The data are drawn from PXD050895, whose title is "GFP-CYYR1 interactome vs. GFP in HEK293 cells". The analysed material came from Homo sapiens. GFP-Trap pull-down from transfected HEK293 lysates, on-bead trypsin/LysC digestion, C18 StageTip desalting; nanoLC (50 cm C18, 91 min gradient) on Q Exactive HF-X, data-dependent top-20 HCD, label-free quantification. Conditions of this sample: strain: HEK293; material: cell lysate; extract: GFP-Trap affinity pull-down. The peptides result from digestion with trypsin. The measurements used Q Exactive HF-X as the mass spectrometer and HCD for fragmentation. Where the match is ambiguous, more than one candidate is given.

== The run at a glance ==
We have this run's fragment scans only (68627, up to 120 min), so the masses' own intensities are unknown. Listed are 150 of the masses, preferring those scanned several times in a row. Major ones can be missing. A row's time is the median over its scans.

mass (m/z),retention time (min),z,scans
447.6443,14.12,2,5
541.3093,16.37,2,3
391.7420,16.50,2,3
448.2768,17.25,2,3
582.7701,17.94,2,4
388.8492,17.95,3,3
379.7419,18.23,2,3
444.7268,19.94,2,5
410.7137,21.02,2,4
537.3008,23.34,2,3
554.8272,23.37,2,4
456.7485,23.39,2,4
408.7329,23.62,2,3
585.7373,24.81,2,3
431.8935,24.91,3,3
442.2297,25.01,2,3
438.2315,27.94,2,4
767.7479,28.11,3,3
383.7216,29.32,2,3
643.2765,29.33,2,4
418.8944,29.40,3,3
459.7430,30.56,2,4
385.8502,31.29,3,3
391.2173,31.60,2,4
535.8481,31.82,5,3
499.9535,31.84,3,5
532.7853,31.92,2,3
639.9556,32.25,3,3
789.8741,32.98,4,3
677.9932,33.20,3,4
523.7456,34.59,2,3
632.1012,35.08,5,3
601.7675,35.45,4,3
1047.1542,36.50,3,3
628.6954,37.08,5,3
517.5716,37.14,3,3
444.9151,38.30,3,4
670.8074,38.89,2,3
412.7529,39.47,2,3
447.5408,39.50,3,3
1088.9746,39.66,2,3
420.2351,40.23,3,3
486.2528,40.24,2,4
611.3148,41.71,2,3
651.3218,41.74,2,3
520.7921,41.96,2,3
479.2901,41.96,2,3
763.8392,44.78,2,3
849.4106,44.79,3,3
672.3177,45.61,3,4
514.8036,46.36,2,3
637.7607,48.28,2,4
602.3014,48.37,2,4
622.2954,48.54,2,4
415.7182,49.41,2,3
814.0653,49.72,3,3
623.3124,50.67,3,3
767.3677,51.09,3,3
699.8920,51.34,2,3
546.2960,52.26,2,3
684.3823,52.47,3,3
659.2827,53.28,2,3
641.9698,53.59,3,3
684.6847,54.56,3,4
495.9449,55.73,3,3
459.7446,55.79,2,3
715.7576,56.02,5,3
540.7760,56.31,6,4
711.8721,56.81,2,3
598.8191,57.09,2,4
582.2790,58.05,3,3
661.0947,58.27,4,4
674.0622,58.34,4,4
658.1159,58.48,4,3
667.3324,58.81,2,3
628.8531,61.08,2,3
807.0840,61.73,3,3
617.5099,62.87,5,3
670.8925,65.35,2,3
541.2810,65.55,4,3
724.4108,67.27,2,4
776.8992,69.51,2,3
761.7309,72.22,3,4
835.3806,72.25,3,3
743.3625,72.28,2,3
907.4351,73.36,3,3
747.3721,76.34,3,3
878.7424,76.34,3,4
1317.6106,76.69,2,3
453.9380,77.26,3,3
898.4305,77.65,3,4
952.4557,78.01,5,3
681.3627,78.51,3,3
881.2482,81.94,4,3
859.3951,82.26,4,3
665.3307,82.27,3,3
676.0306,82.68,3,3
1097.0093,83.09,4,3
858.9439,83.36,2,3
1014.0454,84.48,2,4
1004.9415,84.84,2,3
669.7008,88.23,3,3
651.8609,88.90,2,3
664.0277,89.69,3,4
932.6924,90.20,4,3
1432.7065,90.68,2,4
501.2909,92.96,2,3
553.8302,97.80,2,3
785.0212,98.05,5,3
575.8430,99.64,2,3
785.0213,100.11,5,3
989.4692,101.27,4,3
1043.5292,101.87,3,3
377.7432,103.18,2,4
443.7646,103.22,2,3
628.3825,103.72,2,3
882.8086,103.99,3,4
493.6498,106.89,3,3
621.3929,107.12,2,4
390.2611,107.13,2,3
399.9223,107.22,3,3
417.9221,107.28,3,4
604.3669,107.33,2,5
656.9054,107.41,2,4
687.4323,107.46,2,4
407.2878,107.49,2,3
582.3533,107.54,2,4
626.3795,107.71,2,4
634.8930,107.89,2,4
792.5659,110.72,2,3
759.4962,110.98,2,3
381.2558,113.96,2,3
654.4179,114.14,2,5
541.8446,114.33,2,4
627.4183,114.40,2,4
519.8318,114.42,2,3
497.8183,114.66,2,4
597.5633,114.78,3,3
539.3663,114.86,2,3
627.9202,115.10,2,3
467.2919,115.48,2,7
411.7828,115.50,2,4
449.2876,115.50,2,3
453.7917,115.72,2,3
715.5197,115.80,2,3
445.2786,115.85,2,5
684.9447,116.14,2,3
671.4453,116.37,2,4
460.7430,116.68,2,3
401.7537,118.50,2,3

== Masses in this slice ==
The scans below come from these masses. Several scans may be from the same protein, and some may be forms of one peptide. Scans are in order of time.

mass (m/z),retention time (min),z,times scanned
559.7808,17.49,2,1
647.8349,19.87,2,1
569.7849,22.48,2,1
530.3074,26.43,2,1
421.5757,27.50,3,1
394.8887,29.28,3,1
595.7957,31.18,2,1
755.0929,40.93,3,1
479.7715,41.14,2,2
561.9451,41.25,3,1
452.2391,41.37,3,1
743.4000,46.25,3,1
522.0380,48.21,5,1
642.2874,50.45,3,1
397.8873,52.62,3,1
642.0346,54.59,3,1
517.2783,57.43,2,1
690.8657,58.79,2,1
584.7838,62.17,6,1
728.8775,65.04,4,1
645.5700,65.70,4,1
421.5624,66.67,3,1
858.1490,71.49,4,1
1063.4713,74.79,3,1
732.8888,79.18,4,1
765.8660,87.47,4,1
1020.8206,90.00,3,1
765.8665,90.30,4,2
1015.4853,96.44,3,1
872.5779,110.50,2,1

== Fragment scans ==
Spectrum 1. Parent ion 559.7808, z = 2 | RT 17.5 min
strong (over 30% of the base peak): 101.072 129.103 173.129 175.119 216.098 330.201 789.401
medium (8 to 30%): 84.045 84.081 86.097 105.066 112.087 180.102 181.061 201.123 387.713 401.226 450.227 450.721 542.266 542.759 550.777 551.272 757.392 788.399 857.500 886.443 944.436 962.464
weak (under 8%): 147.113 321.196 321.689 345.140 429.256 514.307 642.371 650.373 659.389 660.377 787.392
Top candidate: SQEDQLSRR
Confidence: high, 99%
Peak assignments:
imm. E-H2O 84.045
imm. L/I 86.097
imm. Q 101.072
imm. R-NH3 112.087
LS-CO internal 173.129
y1 175.119
LS internal 201.123
b2 216.098
y5-H2O²⁺ 321.196
y5-NH3²⁺ 321.689
y5²⁺ 330.201
b3 345.140
y6²⁺ 387.713
y3-NH3 401.226
y4-NH3 514.307
p-H2O²⁺ 550.777
p-NH3²⁺ 551.272
y5-NH3 642.371
y5 659.389
y6-NH3 757.392
y7-NH3 886.443
b8 944.436

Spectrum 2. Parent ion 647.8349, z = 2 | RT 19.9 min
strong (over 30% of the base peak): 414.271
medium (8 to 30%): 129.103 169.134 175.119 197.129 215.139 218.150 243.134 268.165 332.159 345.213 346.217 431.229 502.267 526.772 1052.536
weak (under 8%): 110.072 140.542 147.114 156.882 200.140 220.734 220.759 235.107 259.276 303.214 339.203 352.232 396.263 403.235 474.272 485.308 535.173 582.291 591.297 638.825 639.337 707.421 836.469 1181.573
Top candidate: IESEEFKEKR
Confidence: high, 99%
Peak assignments:
y1 175.119
a2 215.139
b2 243.134
y2 303.214
y5-H2O²⁺ 345.213
y8²⁺ 526.772
y9-H2O²⁺ 582.291
y9²⁺ 591.297
p-H2O²⁺ 638.825
y5 707.421
y6 836.469
y8 1052.536
y9 1181.573

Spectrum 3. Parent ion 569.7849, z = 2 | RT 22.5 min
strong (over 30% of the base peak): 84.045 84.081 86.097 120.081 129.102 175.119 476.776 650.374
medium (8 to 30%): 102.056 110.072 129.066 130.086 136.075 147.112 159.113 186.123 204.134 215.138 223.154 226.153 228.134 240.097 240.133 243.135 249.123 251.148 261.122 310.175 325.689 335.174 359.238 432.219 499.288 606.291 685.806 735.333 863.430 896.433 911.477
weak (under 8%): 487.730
Relative to scan 2, this peptide measures about 156.10 Da lighter. Recurring here: scan 2's b2. Moved by the same mass: that scan's y2 to 147.112 (y1 here), y8 to 896.433 (y7 here).
Top candidate: IESEEFKEK
Confidence: fairly high, 95%
Peak assignments:
imm. E-H2O 84.045
imm. K-NH3 84.081
imm. L/I 86.097
imm. E 102.056
imm. F 120.081
y1-H2O 129.102
y1-NH3 130.086
y1 147.112
a2 215.138
b2 243.135
b7²⁺ 432.219
b8-H2O²⁺ 487.730
b6 735.333
b7 863.430
y7 896.433

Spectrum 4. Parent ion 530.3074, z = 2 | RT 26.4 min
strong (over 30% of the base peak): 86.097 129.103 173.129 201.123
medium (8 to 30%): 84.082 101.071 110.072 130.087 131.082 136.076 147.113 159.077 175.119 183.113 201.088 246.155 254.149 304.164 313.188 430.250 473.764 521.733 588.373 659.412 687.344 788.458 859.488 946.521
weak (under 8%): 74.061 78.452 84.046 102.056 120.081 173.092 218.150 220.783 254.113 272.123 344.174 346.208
Top candidate: LSAEAAEKLK
Confidence: high, 99%
Peak assignments:
imm. E-H2O 84.046
imm. K-NH3 84.082
imm. L/I 86.097
imm. E 102.056
y1-H2O 129.103
y1-NH3 130.087
SA-CO internal 131.082
y1 147.113
SA internal 159.077
AE-CO internal 173.092
a2 173.129
b2-H2O 183.113
AE internal 201.088
b2 201.123
AEA-H2O internal 254.113
b3-H2O 254.149
AEA internal 272.123
y8²⁺ 430.250
y9²⁺ 473.764
y5 588.373
y6 659.412
y7 788.458
y8 859.488
y9 946.521

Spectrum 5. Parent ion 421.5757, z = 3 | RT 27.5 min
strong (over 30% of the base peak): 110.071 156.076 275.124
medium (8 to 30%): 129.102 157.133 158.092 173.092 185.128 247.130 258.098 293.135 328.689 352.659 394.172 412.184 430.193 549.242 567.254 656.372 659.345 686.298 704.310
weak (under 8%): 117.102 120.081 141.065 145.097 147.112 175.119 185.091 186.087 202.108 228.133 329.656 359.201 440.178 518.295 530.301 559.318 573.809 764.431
Top candidate: VQTAVTMKGVTK
Confidence: fairly high, 90%
Peak assignments:
y1-H2O 129.102
y1 147.112
b2 228.133
y10²⁺ 518.295
y11-NH3²⁺ 573.809
y7 764.431

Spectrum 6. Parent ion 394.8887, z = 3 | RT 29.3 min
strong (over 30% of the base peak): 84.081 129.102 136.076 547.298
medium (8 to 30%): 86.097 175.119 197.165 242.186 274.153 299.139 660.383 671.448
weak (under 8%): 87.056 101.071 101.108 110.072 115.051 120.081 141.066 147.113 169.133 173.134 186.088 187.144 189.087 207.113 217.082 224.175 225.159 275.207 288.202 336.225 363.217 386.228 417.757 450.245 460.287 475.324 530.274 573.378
Top candidate: GGAYYPVTVKK
Confidence: high, 99%
Peak assignments:
imm. K-NH3 84.081
a2 87.056
imm. K 101.108
b2 115.051
y1-H2O 129.102
imm. Y 136.076
y1 147.113
b3 186.088
y2 275.207
y6²⁺ 336.225
y7²⁺ 417.757
y4 475.324
y6 671.448

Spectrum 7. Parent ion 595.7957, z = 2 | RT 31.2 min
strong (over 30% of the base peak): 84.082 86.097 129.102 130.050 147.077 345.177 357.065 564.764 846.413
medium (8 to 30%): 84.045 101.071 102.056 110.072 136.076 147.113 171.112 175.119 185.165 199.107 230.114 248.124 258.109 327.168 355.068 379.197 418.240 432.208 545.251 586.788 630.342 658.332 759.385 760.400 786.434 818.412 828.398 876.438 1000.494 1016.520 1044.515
Top candidate: REQMLTSPTQ
Confidence: high, 99%
Peak assignments:
imm. E-H2O 84.045
imm. L/I 86.097
imm. Q 101.071
imm. E 102.056
y1-NH3 130.050
y1 147.077
PT-CO internal 171.112
PT internal 199.107
y2-H2O 230.114
y2 248.124
EQ internal 258.109
y3-H2O 327.168
y3 345.177
y4 432.208
b4 545.251
p-H2O²⁺ 586.788
a5 630.342
b5 658.332
b6 759.385
b7-H2O 828.398
b7 846.413
a9 1016.520
b9 1044.515

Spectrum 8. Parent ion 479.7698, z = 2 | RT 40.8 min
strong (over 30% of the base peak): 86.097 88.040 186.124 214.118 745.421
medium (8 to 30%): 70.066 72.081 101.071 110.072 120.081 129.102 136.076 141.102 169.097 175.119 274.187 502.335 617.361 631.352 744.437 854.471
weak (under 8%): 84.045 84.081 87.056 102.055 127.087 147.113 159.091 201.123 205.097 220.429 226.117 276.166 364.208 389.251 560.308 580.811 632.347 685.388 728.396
Top candidate: NVQDIITR
Confidence: high, 99%
Peak assignments:
imm. V 72.081
imm. Q-NH3 84.045
imm. L/I 86.097
a1 87.056
imm. D 88.040
imm. Q 101.071
y1 175.119
a2 186.124
b2 214.118
y2 276.166
y6-H2O²⁺ 364.208
y3 389.251
y4 502.335
y5 617.361
y6-NH3 728.396
y6 745.421

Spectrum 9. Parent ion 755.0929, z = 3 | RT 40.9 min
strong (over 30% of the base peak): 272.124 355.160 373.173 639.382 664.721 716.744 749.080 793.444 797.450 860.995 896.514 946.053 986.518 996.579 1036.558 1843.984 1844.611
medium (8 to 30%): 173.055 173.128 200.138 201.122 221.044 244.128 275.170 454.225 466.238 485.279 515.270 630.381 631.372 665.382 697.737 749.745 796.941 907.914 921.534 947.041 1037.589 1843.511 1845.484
Top candidate: DGVTVAVISGEALGIKSKVYTR
Confidence: low, 60%
Peak assignments:
b2 173.055
VT-CO internal 173.128
VT internal 201.122
a3 244.128
b3 272.124
b4-H2O 355.160
b4 373.173
b5-H2O 454.225
y19³⁺ 664.721
p-H2O³⁺ 749.080
y16²⁺ 860.995
y17²⁺ 896.514
y18²⁺ 946.053
y19²⁺ 996.579
b21-NH3²⁺ 1036.558
y20-NH3²⁺ 1037.589

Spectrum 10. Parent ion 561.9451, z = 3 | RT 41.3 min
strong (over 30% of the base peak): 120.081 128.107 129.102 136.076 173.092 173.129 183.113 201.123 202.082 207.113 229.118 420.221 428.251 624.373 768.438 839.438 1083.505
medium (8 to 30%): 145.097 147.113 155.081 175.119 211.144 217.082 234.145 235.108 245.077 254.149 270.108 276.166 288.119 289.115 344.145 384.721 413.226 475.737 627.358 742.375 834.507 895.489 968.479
Top candidate: VTATDLDEPDTLHTR
Confidence: high, 99%
Peak assignments:
TA-CO internal 145.097
TA-H2O internal 155.081
TA internal 173.092
a2 173.129
y1 175.119
b2-H2O 183.113
b2 201.123
TD internal 217.082
DL internal 229.118
DE internal 245.077
b3-H2O 254.149
ATD-H2O internal 270.108
y2 276.166
ATD internal 288.119
DLD internal 344.145
y3 413.226
y7²⁺ 420.221
y8-H2O²⁺ 475.737
y5 627.358
y7 839.438
y8 968.479
y9 1083.505
Likely interfering peptide: SNSPLPVPPSK/2 at m/z 561.81, with y1 147.113, b2 202.082, y2 234.145, b3 289.115, y4 428.251, y6 624.373, y8 834.507

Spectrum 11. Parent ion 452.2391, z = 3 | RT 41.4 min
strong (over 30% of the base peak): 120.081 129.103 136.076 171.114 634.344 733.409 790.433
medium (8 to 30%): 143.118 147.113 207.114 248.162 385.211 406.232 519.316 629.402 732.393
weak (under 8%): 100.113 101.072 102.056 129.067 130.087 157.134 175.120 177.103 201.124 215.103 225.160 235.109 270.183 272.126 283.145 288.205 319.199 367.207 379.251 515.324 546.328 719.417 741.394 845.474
Top candidate: AGFYALGEGDKVK
Confidence: fairly high, 90%
Peak assignments:
a2 101.072
imm. E 102.056
imm. F 120.081
b2 129.067
y1-H2O 129.103
y1-NH3 130.087
imm. Y 136.076
y1 147.113
y5 546.328
y7 732.393
y8 845.474
Likely interfering peptide: LGVDISATK/2 at m/z 452.26, with b2 171.114, y2 248.162, b3 270.183, y3 319.199, b4 385.211, y4 406.232, y5 519.316, y6 634.344, y7 733.409, y8 790.433

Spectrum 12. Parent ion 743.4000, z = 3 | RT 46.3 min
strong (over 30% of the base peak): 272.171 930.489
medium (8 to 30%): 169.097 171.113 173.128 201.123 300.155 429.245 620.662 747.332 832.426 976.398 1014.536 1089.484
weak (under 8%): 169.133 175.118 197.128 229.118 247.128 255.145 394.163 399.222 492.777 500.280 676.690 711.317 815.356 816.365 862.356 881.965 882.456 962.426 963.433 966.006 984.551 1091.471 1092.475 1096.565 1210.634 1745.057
Top candidate: SLPAPVAQRPDSPGGGLQAPGQK
Confidence: fairly high, 90%
Peak assignments:
a2 173.128
b2 201.123
y4 429.245
y5 500.280
y21³⁺ 676.690
y17²⁺ 832.426
y18²⁺ 881.965
y19²⁺ 930.489
y20²⁺ 966.006
y21²⁺ 1014.536
y12 1096.565
Likely interfering peptide: VAEVLNDPENMEK/2 at m/z 744.36, with b2 171.113, b3 300.155, b4 399.222, y6 747.332, y7 862.356, y8 976.398, y9 1089.484

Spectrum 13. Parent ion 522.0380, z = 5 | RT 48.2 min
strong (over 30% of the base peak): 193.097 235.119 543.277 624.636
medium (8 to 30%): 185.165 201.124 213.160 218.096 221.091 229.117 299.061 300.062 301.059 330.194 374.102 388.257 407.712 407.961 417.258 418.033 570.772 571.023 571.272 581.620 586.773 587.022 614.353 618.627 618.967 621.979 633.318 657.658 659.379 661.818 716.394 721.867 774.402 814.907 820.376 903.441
Top candidate: no peptide assigned

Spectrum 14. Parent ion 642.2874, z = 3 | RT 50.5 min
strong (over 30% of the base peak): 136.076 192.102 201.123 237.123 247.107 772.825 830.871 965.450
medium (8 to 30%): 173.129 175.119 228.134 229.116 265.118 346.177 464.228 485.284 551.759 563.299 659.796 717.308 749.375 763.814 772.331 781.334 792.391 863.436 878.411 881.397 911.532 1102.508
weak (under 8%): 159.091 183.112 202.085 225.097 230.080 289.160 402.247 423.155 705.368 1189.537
Top candidate: YTVQDESHSEWVSCVR
Confidence: high, 99%
Peak assignments:
imm. Y 136.076
imm. W 159.091
TV-CO internal 173.129
y1 175.119
TV-H2O internal 183.112
TV internal 201.123
SH internal 225.097
VQ internal 228.134
a2 237.123
b2-H2O 247.107
b2 265.118
b3-H2O 346.177
y4 464.228
y9²⁺ 551.759
y5 563.299
y11²⁺ 659.796
y12²⁺ 717.308
y6 749.375
y13-H2O²⁺ 772.331
y13-NH3²⁺ 772.825
y13²⁺ 781.334
y14²⁺ 830.871
y7 878.411
y15²⁺ 881.397
y8 965.450
y9 1102.508
y10 1189.537

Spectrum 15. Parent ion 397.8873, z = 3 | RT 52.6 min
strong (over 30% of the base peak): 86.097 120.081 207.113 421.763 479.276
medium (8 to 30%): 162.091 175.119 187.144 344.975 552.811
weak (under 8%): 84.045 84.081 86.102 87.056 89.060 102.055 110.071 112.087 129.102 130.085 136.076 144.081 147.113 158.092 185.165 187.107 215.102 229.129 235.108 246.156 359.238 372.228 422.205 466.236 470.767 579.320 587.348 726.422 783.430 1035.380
Top candidate: SFDVREVIAR
Confidence: high, 99%
Peak assignments:
imm. E-H2O 84.045
imm. L/I 86.097
imm. E 102.055
imm. R-NH3 112.087
imm. F 120.081
y1-NH3 158.092
y1 175.119
DV-CO internal 187.107
a2 207.113
DV internal 215.102
y2-NH3 229.129
b2 235.108
y2 246.156
y3 359.238
y6²⁺ 372.228
y7²⁺ 421.763
y8-NH3²⁺ 470.767
y8²⁺ 479.276
y9²⁺ 552.811
y5 587.348
y6-NH3 726.422

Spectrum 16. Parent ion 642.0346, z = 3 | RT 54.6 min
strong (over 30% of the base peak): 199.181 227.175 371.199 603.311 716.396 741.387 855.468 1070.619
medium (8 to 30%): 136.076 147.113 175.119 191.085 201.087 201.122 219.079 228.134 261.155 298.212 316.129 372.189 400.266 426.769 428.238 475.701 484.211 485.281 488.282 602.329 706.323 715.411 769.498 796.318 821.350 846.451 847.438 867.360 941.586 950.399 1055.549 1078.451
Top candidate: LRLLSSVTAELPEDKPR
Confidence: fairly high, 90%
Peak assignments:
y1 175.119
y6²⁺ 371.199
y3 400.266
b8-H2O²⁺ 426.769
y6 741.387
b7 769.498
b9 941.586
b10 1070.619

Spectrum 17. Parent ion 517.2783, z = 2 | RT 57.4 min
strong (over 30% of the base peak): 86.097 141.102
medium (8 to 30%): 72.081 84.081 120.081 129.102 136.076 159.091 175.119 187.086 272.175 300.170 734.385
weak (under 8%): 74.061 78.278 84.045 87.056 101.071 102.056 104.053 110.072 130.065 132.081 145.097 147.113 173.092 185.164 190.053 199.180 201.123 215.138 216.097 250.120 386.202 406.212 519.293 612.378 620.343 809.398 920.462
Top candidate: LWNTLGVCK
Confidence: high, 99%
Peak assignments:
imm. V 72.081
imm. T 74.061
imm. K-NH3 84.081
imm. L/I 86.097
imm. N 87.056
y1-H2O 129.102
y1 147.113
imm. W 159.091
TL internal 215.138
NT internal 216.097
y2 250.120
a2 272.175
b2 300.170
NTLG internal 386.202
y4 406.212
y5 519.293
y6 620.343
y7 734.385
y8 920.462

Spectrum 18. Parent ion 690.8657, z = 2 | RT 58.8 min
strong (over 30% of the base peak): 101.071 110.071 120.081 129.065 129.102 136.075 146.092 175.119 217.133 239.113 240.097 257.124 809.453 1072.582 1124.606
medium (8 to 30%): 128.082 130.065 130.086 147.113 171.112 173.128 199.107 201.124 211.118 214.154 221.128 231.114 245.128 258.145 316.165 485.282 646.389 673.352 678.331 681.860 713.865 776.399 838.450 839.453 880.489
Top candidate: QQPFAYGTLTVR
Confidence: fairly high, 90%
Peak assignments:
a1 101.071
imm. F 120.081
imm. Y 136.075
TV-CO internal 173.128
y1 175.119
TV internal 201.124
PF-CO internal 217.133
b2-H2O 239.113
b2-NH3 240.097
PF internal 245.128
b2 257.124
PFA internal 316.165
y6 646.389
p-H2O²⁺ 681.860
y7 809.453
y8 880.489
y10 1124.606

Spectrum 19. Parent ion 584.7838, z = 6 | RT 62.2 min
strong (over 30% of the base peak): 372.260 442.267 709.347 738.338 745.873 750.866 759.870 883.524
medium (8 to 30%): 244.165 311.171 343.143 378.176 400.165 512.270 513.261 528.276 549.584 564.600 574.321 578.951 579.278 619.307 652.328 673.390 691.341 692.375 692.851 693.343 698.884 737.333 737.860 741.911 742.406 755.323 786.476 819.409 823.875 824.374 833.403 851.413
Top candidate: LPMQTSNICDTSMSVGTVGGQGIKTQQSFEMVK with an M+1 precursor
Confidence: very low, 30%
Peak assignments:
y15²⁺ 819.409
y7-NH3 851.413

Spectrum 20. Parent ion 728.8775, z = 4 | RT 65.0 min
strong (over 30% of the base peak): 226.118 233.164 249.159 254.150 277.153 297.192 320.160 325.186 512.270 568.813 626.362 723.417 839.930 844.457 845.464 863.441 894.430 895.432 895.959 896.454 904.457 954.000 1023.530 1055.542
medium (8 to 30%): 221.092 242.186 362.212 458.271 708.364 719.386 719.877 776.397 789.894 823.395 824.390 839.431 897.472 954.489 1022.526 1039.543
Top candidate: APGVPEFHSSILVTDLGHGTSSPPAPVSR
Confidence: fairly high, 90%
Peak assignments:
b3 226.118
PGV internal 254.150
a4 297.192
b4 325.186
y7²⁺ 362.212
y4 458.271
y6 626.362
y7 723.417
y16²⁺ 789.894
y17²⁺ 839.431
y17²⁺ M+1 839.930
y25³⁺ 863.441
y18²⁺ 895.959
y26³⁺ 896.454
y9 897.472
y21²⁺ 1039.543
y11 1055.542

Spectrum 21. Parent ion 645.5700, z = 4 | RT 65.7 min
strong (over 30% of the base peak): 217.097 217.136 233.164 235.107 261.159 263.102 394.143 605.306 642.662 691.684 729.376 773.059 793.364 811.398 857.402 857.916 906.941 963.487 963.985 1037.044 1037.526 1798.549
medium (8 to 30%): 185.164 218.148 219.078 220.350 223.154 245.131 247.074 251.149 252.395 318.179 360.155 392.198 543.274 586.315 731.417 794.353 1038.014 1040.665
Top candidate: FDMIFIVKDEHNEERDVMLAK
Confidence: fairly high, 90%
Peak assignments:
MI-CO internal 217.136
y2 218.148
DM-CO internal 219.078
IF-CO internal 233.164
a2 235.107
MI internal 245.131
DM internal 247.074
IF internal 261.159
b2 263.102
DMI internal 360.155
MIF internal 392.198
b3 394.143
y16³⁺ 642.662
y17³⁺ 691.684
y18³⁺ 729.376
y19³⁺ 773.059
y13²⁺ 793.364
y20³⁺ 811.398
y14²⁺ 857.402
y15²⁺ 906.941
y16²⁺ 963.487
y16²⁺ M+1 963.985

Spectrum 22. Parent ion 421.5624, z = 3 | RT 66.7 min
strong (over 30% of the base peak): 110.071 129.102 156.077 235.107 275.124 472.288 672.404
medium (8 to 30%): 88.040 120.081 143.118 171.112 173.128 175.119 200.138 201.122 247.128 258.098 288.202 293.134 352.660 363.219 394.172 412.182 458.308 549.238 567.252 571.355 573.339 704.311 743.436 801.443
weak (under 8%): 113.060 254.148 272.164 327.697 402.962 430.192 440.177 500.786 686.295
Top candidate: DFAKEVDGLLR
Confidence: high, 99%
Peak assignments:
a1 88.040
imm. F 120.081
y1 175.119
a2 235.107
y2 288.202
y6-H2O²⁺ 327.697
y4 458.308
y9²⁺ 500.786
y5 573.339
y6 672.404
y7 801.443

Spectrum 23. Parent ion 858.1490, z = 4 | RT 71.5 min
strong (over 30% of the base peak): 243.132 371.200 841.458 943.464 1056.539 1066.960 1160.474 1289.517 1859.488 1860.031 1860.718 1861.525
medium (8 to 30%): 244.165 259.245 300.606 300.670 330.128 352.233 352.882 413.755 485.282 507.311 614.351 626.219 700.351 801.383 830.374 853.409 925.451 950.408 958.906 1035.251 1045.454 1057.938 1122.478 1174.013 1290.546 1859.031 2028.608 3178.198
Top candidate: LKTAAEAEEILENTNGDDLIEDDEMEGISHK
Confidence: fairly high, 90%
Peak assignments:
EAE internal 330.128
y3 371.200
b6 614.351
y7 801.383
b9-H2O 925.451
b9 943.464
y17²⁺ 958.906
y9 1045.454
b10 1056.539
y19-NH3²⁺ 1057.938
y10 1160.474
y11 1289.517

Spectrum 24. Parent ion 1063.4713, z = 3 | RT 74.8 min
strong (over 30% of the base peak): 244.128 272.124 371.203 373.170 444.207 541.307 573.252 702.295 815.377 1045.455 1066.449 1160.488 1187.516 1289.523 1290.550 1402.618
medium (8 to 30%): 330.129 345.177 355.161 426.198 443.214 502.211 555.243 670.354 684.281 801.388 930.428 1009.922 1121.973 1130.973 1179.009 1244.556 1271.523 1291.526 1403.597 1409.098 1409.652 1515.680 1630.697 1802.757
Compared with scan 23, the neutral mass is about 241.17 Da lighter. Shared peaks include scan 23's y3, y7, y9, y10 and y11. Shifted by that mass: that scan's b6 to 373.170 (b4 here), b9 to 702.295 (b7 here), b10 to 815.377 (b8 here).
Top candidate: TAAEAEEILENTNGDDLIEDDEMEGISHK
Confidence: high, 99%
Peak assignments:
b3 244.128
AAE internal 272.124
EAE internal 330.129
a4 345.177
b4-H2O 355.161
y3 371.203
b4 373.170
b5-H2O 426.198
AEEI internal 443.214
b5 444.207
y5 541.307
b6-H2O 555.243
b6 573.252
y6 670.354
b7-H2O 684.281
b7 702.295
y7 801.388
b8 815.377
y8 930.428
y9 1045.455
y19²⁺ 1066.449
y20-H2O²⁺ 1121.973
y20²⁺ 1130.973
y10 1160.488
y21-NH3²⁺ 1179.009
y21²⁺ 1187.516
y11-H2O 1271.523
y11 1289.523
y12 1402.618
y13 1515.680
y14 1630.697
y16 1802.757

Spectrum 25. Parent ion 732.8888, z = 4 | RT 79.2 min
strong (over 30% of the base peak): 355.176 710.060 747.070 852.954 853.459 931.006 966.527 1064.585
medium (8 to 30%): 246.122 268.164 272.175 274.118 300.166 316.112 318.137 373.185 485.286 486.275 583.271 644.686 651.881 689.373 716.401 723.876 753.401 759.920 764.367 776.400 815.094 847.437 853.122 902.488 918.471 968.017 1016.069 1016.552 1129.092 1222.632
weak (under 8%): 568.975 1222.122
Top candidate: VSWLGEEPVAGVWSEKGQVEVFALRR
Confidence: fairly high, 90%
Peak assignments:
SW-CO internal 246.122
PVA internal 268.164
SW internal 274.118
GEE internal 316.112
b3-H2O 355.176
b3 373.185
b4 486.275
y14³⁺ 568.975
y17³⁺ 644.686
y11²⁺ 651.881
y19³⁺ 710.060
y12²⁺ 716.401
y13²⁺ 759.920
y22³⁺ 815.094
y14²⁺ 852.954
y14²⁺ M+1 853.459
y15²⁺ 902.488
y16²⁺ 931.006
y17²⁺ 966.527
y18²⁺ 1016.069
y19²⁺ 1064.585
y20²⁺ 1129.092
y22²⁺ 1222.122
y22²⁺ M+1 1222.632

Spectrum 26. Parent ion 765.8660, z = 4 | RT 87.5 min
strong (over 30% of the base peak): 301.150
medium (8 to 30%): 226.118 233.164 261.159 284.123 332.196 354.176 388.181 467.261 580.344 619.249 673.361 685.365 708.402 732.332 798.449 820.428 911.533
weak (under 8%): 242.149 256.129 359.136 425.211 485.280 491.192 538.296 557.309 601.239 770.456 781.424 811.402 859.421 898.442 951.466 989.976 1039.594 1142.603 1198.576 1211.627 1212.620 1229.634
Top candidate: SADVEKLADELHM(ox)PSLPEMMFGDNVLR
Confidence: low, 40%
Alternatives: SADVEKLADELHMPSLPEM(ox)MFGDNVLR - very low, 20%
Positional isomers that this scan does not fully resolve.
Peak assignments under the best match:
y6 673.361
y7 820.428
y8 951.466
b18²⁺ 989.976
Likely interfering peptide: LFAPQQILQCSPAN/2 at m/z 765.39, with b2 261.159, y3 301.150, b3 332.196, y4 388.181, y5 491.192, b5 557.309, y6 619.249, b6 685.365, y7 732.332, b7 798.449, b8 911.533, b9 1039.594, b10 1142.603, b11 1229.634

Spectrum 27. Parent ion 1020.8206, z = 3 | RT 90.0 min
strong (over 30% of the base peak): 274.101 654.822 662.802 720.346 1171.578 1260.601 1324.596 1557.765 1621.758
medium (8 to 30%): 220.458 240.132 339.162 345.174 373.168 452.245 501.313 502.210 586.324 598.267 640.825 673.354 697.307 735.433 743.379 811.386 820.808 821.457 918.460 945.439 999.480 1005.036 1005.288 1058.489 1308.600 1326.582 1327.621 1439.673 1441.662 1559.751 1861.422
Top candidate: SADVEKLADELHMPSLPEMM(ox)FGDNVLR
Confidence: low, 50%
Alternatives: SADVEKLADELHMPSLPEM(ox)MFGDNVLR - low, 40%
Positional isomers that this scan does not fully resolve.
Peak assignments under the best match:
b3 274.101
a4 345.174
b4 373.168
y4 501.313
b5 502.210
b12²⁺ 654.822
y11²⁺ 662.802
y6 673.354
b13²⁺ 720.346
b7 743.379
y14²⁺ 811.386
y16²⁺ 945.439
p-CH4SO³⁺ 999.480
b10 1058.489
b11 1171.578
y11-CH4SO 1260.601
y11 1324.596
b13 1439.673
y14-CH4SO 1557.765
y14 1621.758

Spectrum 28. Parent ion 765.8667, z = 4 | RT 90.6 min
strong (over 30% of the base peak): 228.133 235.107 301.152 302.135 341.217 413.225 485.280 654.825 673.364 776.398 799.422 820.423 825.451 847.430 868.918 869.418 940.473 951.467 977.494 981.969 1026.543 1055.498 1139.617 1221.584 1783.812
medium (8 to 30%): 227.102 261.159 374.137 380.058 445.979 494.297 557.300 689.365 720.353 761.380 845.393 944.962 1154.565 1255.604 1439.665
Top candidate: SADVEKLADELHMPSLPEM(ox)MFGDNVLR
Confidence: fairly high, 90%
Peak assignments:
PEM(ox) internal 374.137
b12²⁺ 654.825
y6 673.364
b13²⁺ 720.353
y7 820.423
b16²⁺ 868.918
b16²⁺ M+1 869.418
y8 951.467
b18²⁺ 981.969
b19²⁺ 1055.498
b11-NH3 1154.565
b13 1439.665
Likely interfering peptide: NIILEEGKEILVGDVGQTVDDPYATFVK/4 at m/z 766.40, with b2 228.133, b3 341.217, y4 494.297, y7 825.451, y8 940.473, b9 1026.543

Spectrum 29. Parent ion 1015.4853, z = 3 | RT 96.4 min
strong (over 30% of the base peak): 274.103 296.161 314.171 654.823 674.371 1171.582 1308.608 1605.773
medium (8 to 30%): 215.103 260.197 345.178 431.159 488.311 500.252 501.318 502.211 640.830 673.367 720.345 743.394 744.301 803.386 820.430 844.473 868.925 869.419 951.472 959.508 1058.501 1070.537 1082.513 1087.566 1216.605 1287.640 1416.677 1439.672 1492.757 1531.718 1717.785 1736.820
Compared with scan 28, the neutral mass is about 16.00 Da lighter. Shared peaks include scan 28's b12²⁺, b13, b13²⁺, b16²⁺, y6, y7 and y8.
Top candidate: SADVEKLADELHMPSLPEMMFGDNVLR
Confidence: high, 99%
Peak assignments:
DV internal 215.103
b3 274.103
y4 501.318
b5 502.211
b12²⁺ 654.823
y6 673.367
b13²⁺ 720.345
b7 743.394
y14²⁺ 803.386
y7 820.430
b16²⁺ 868.925
y8 951.472
b10 1058.501
y9 1082.513
b11 1171.582
y11 1308.608
b13 1439.672
y14 1605.773

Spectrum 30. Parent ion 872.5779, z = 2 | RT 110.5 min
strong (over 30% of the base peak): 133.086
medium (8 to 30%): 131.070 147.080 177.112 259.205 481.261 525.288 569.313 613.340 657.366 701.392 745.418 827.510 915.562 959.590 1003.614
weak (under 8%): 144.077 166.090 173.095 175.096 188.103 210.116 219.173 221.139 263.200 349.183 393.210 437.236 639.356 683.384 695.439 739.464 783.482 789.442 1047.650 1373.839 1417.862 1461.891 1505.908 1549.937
Top candidate: unassigned

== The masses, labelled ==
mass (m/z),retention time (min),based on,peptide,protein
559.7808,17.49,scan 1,SQEDQLSRR,CHMP1A
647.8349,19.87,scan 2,IESEEFKEKR,BOLA3
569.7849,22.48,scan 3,IESEEFKEK,BOLA3
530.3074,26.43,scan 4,LSAEAAEKLK,MCM5
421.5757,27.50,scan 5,VQTAVTMKGVTK,CHMP1A
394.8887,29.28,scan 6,GGAYYPVTVKK,MCCC2
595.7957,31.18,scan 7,REQMLTSPTQ,AGK
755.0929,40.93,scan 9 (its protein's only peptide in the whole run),DGVTVAVISGEALGIKSKVYTR (uncertain),"PIR, if the peptide is right (rests on one peptide)"
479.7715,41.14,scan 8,NVQDIITR,CAMKMT
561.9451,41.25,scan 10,VTATDLDEPDTLHTR,"DSC1, a contaminant"
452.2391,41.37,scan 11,AGFYALGEGDKVK,XIAP
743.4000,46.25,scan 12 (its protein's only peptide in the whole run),SLPAPVAQRPDSPGGGLQAPGQK,HABP4 (rests on one peptide)
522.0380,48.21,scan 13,no label,-
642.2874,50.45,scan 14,YTVQDESHSEWVSCVR,RACK1
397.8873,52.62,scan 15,SFDVREVIAR,MCCC2
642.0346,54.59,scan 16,LRLLSSVTAELPEDKPR,QTRT2
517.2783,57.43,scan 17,LWNTLGVCK,RACK1
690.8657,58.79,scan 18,QQPFAYGTLTVR,PANK4
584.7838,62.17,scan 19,LPMQTSNICDTSMSVGTVGGQGIKTQQSFEMVK with an M+1 precursor (only a guess),"DSC1, a contaminant, if the peptide is right"
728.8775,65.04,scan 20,APGVPEFHSSILVTDLGHGTSSPPAPVSR,MLXIP
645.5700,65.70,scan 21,FDMIFIVKDEHNEERDVMLAK,MCM5
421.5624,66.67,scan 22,DFAKEVDGLLR,DNAJC10
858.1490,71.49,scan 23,LKTAAEAEEILENTNGDDLIEDDEMEGISHK,HEATR3
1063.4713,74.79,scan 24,TAAEAEEILENTNGDDLIEDDEMEGISHK,HEATR3
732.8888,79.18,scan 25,VSWLGEEPVAGVWSEKGQVEVFALRR,GRWD1
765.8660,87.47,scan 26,SADVEKLADELHM(ox)PSLPEMMFGDNVLR (only a guess),"TIPRL, if the peptide is right"
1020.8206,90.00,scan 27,SADVEKLADELHMPSLPEMM(ox)FGDNVLR (site uncertain),TIPRL
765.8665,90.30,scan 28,SADVEKLADELHMPSLPEM(ox)MFGDNVLR,TIPRL
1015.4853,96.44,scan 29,SADVEKLADELHMPSLPEMMFGDNVLR,TIPRL
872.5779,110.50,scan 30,no label,-

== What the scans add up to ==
- Scans 1 and 5: 2 peptides of Charged multivesicular body protein 1a (CHMP1A, Q9HD42). These scans cover residues 76-87 and 182-190 of its 196 residues.
- Scans 2 and 3: 2 peptides of BolA-like protein 3 (BOLA3, Q53S33). These scans cover residues 67-76 of its 107 residues.
- Scans 4 and 21: 2 peptides of DNA replication licensing factor MCM5 (MCM5, P33992). These scans cover residues 514-534 and 574-583 of its 734 residues.
- Scans 6 and 15: 2 peptides of Methylcrotonoyl-CoA carboxylase beta chain, mitochondrial (MCCC2, Q9HCC0). These scans cover residues 142-152 and 328-337 of its 563 residues.
- Scans 14 and 17: 2 peptides of Small ribosomal subunit protein RACK1 (RACK1, P63244). These scans cover residues 131-155 of its 317 residues.
- Scans 23 and 24: 2 peptides of HEAT repeat-containing protein 3 (HEATR3, Q7Z4Q2). These scans cover residues 303-333 of its 680 residues.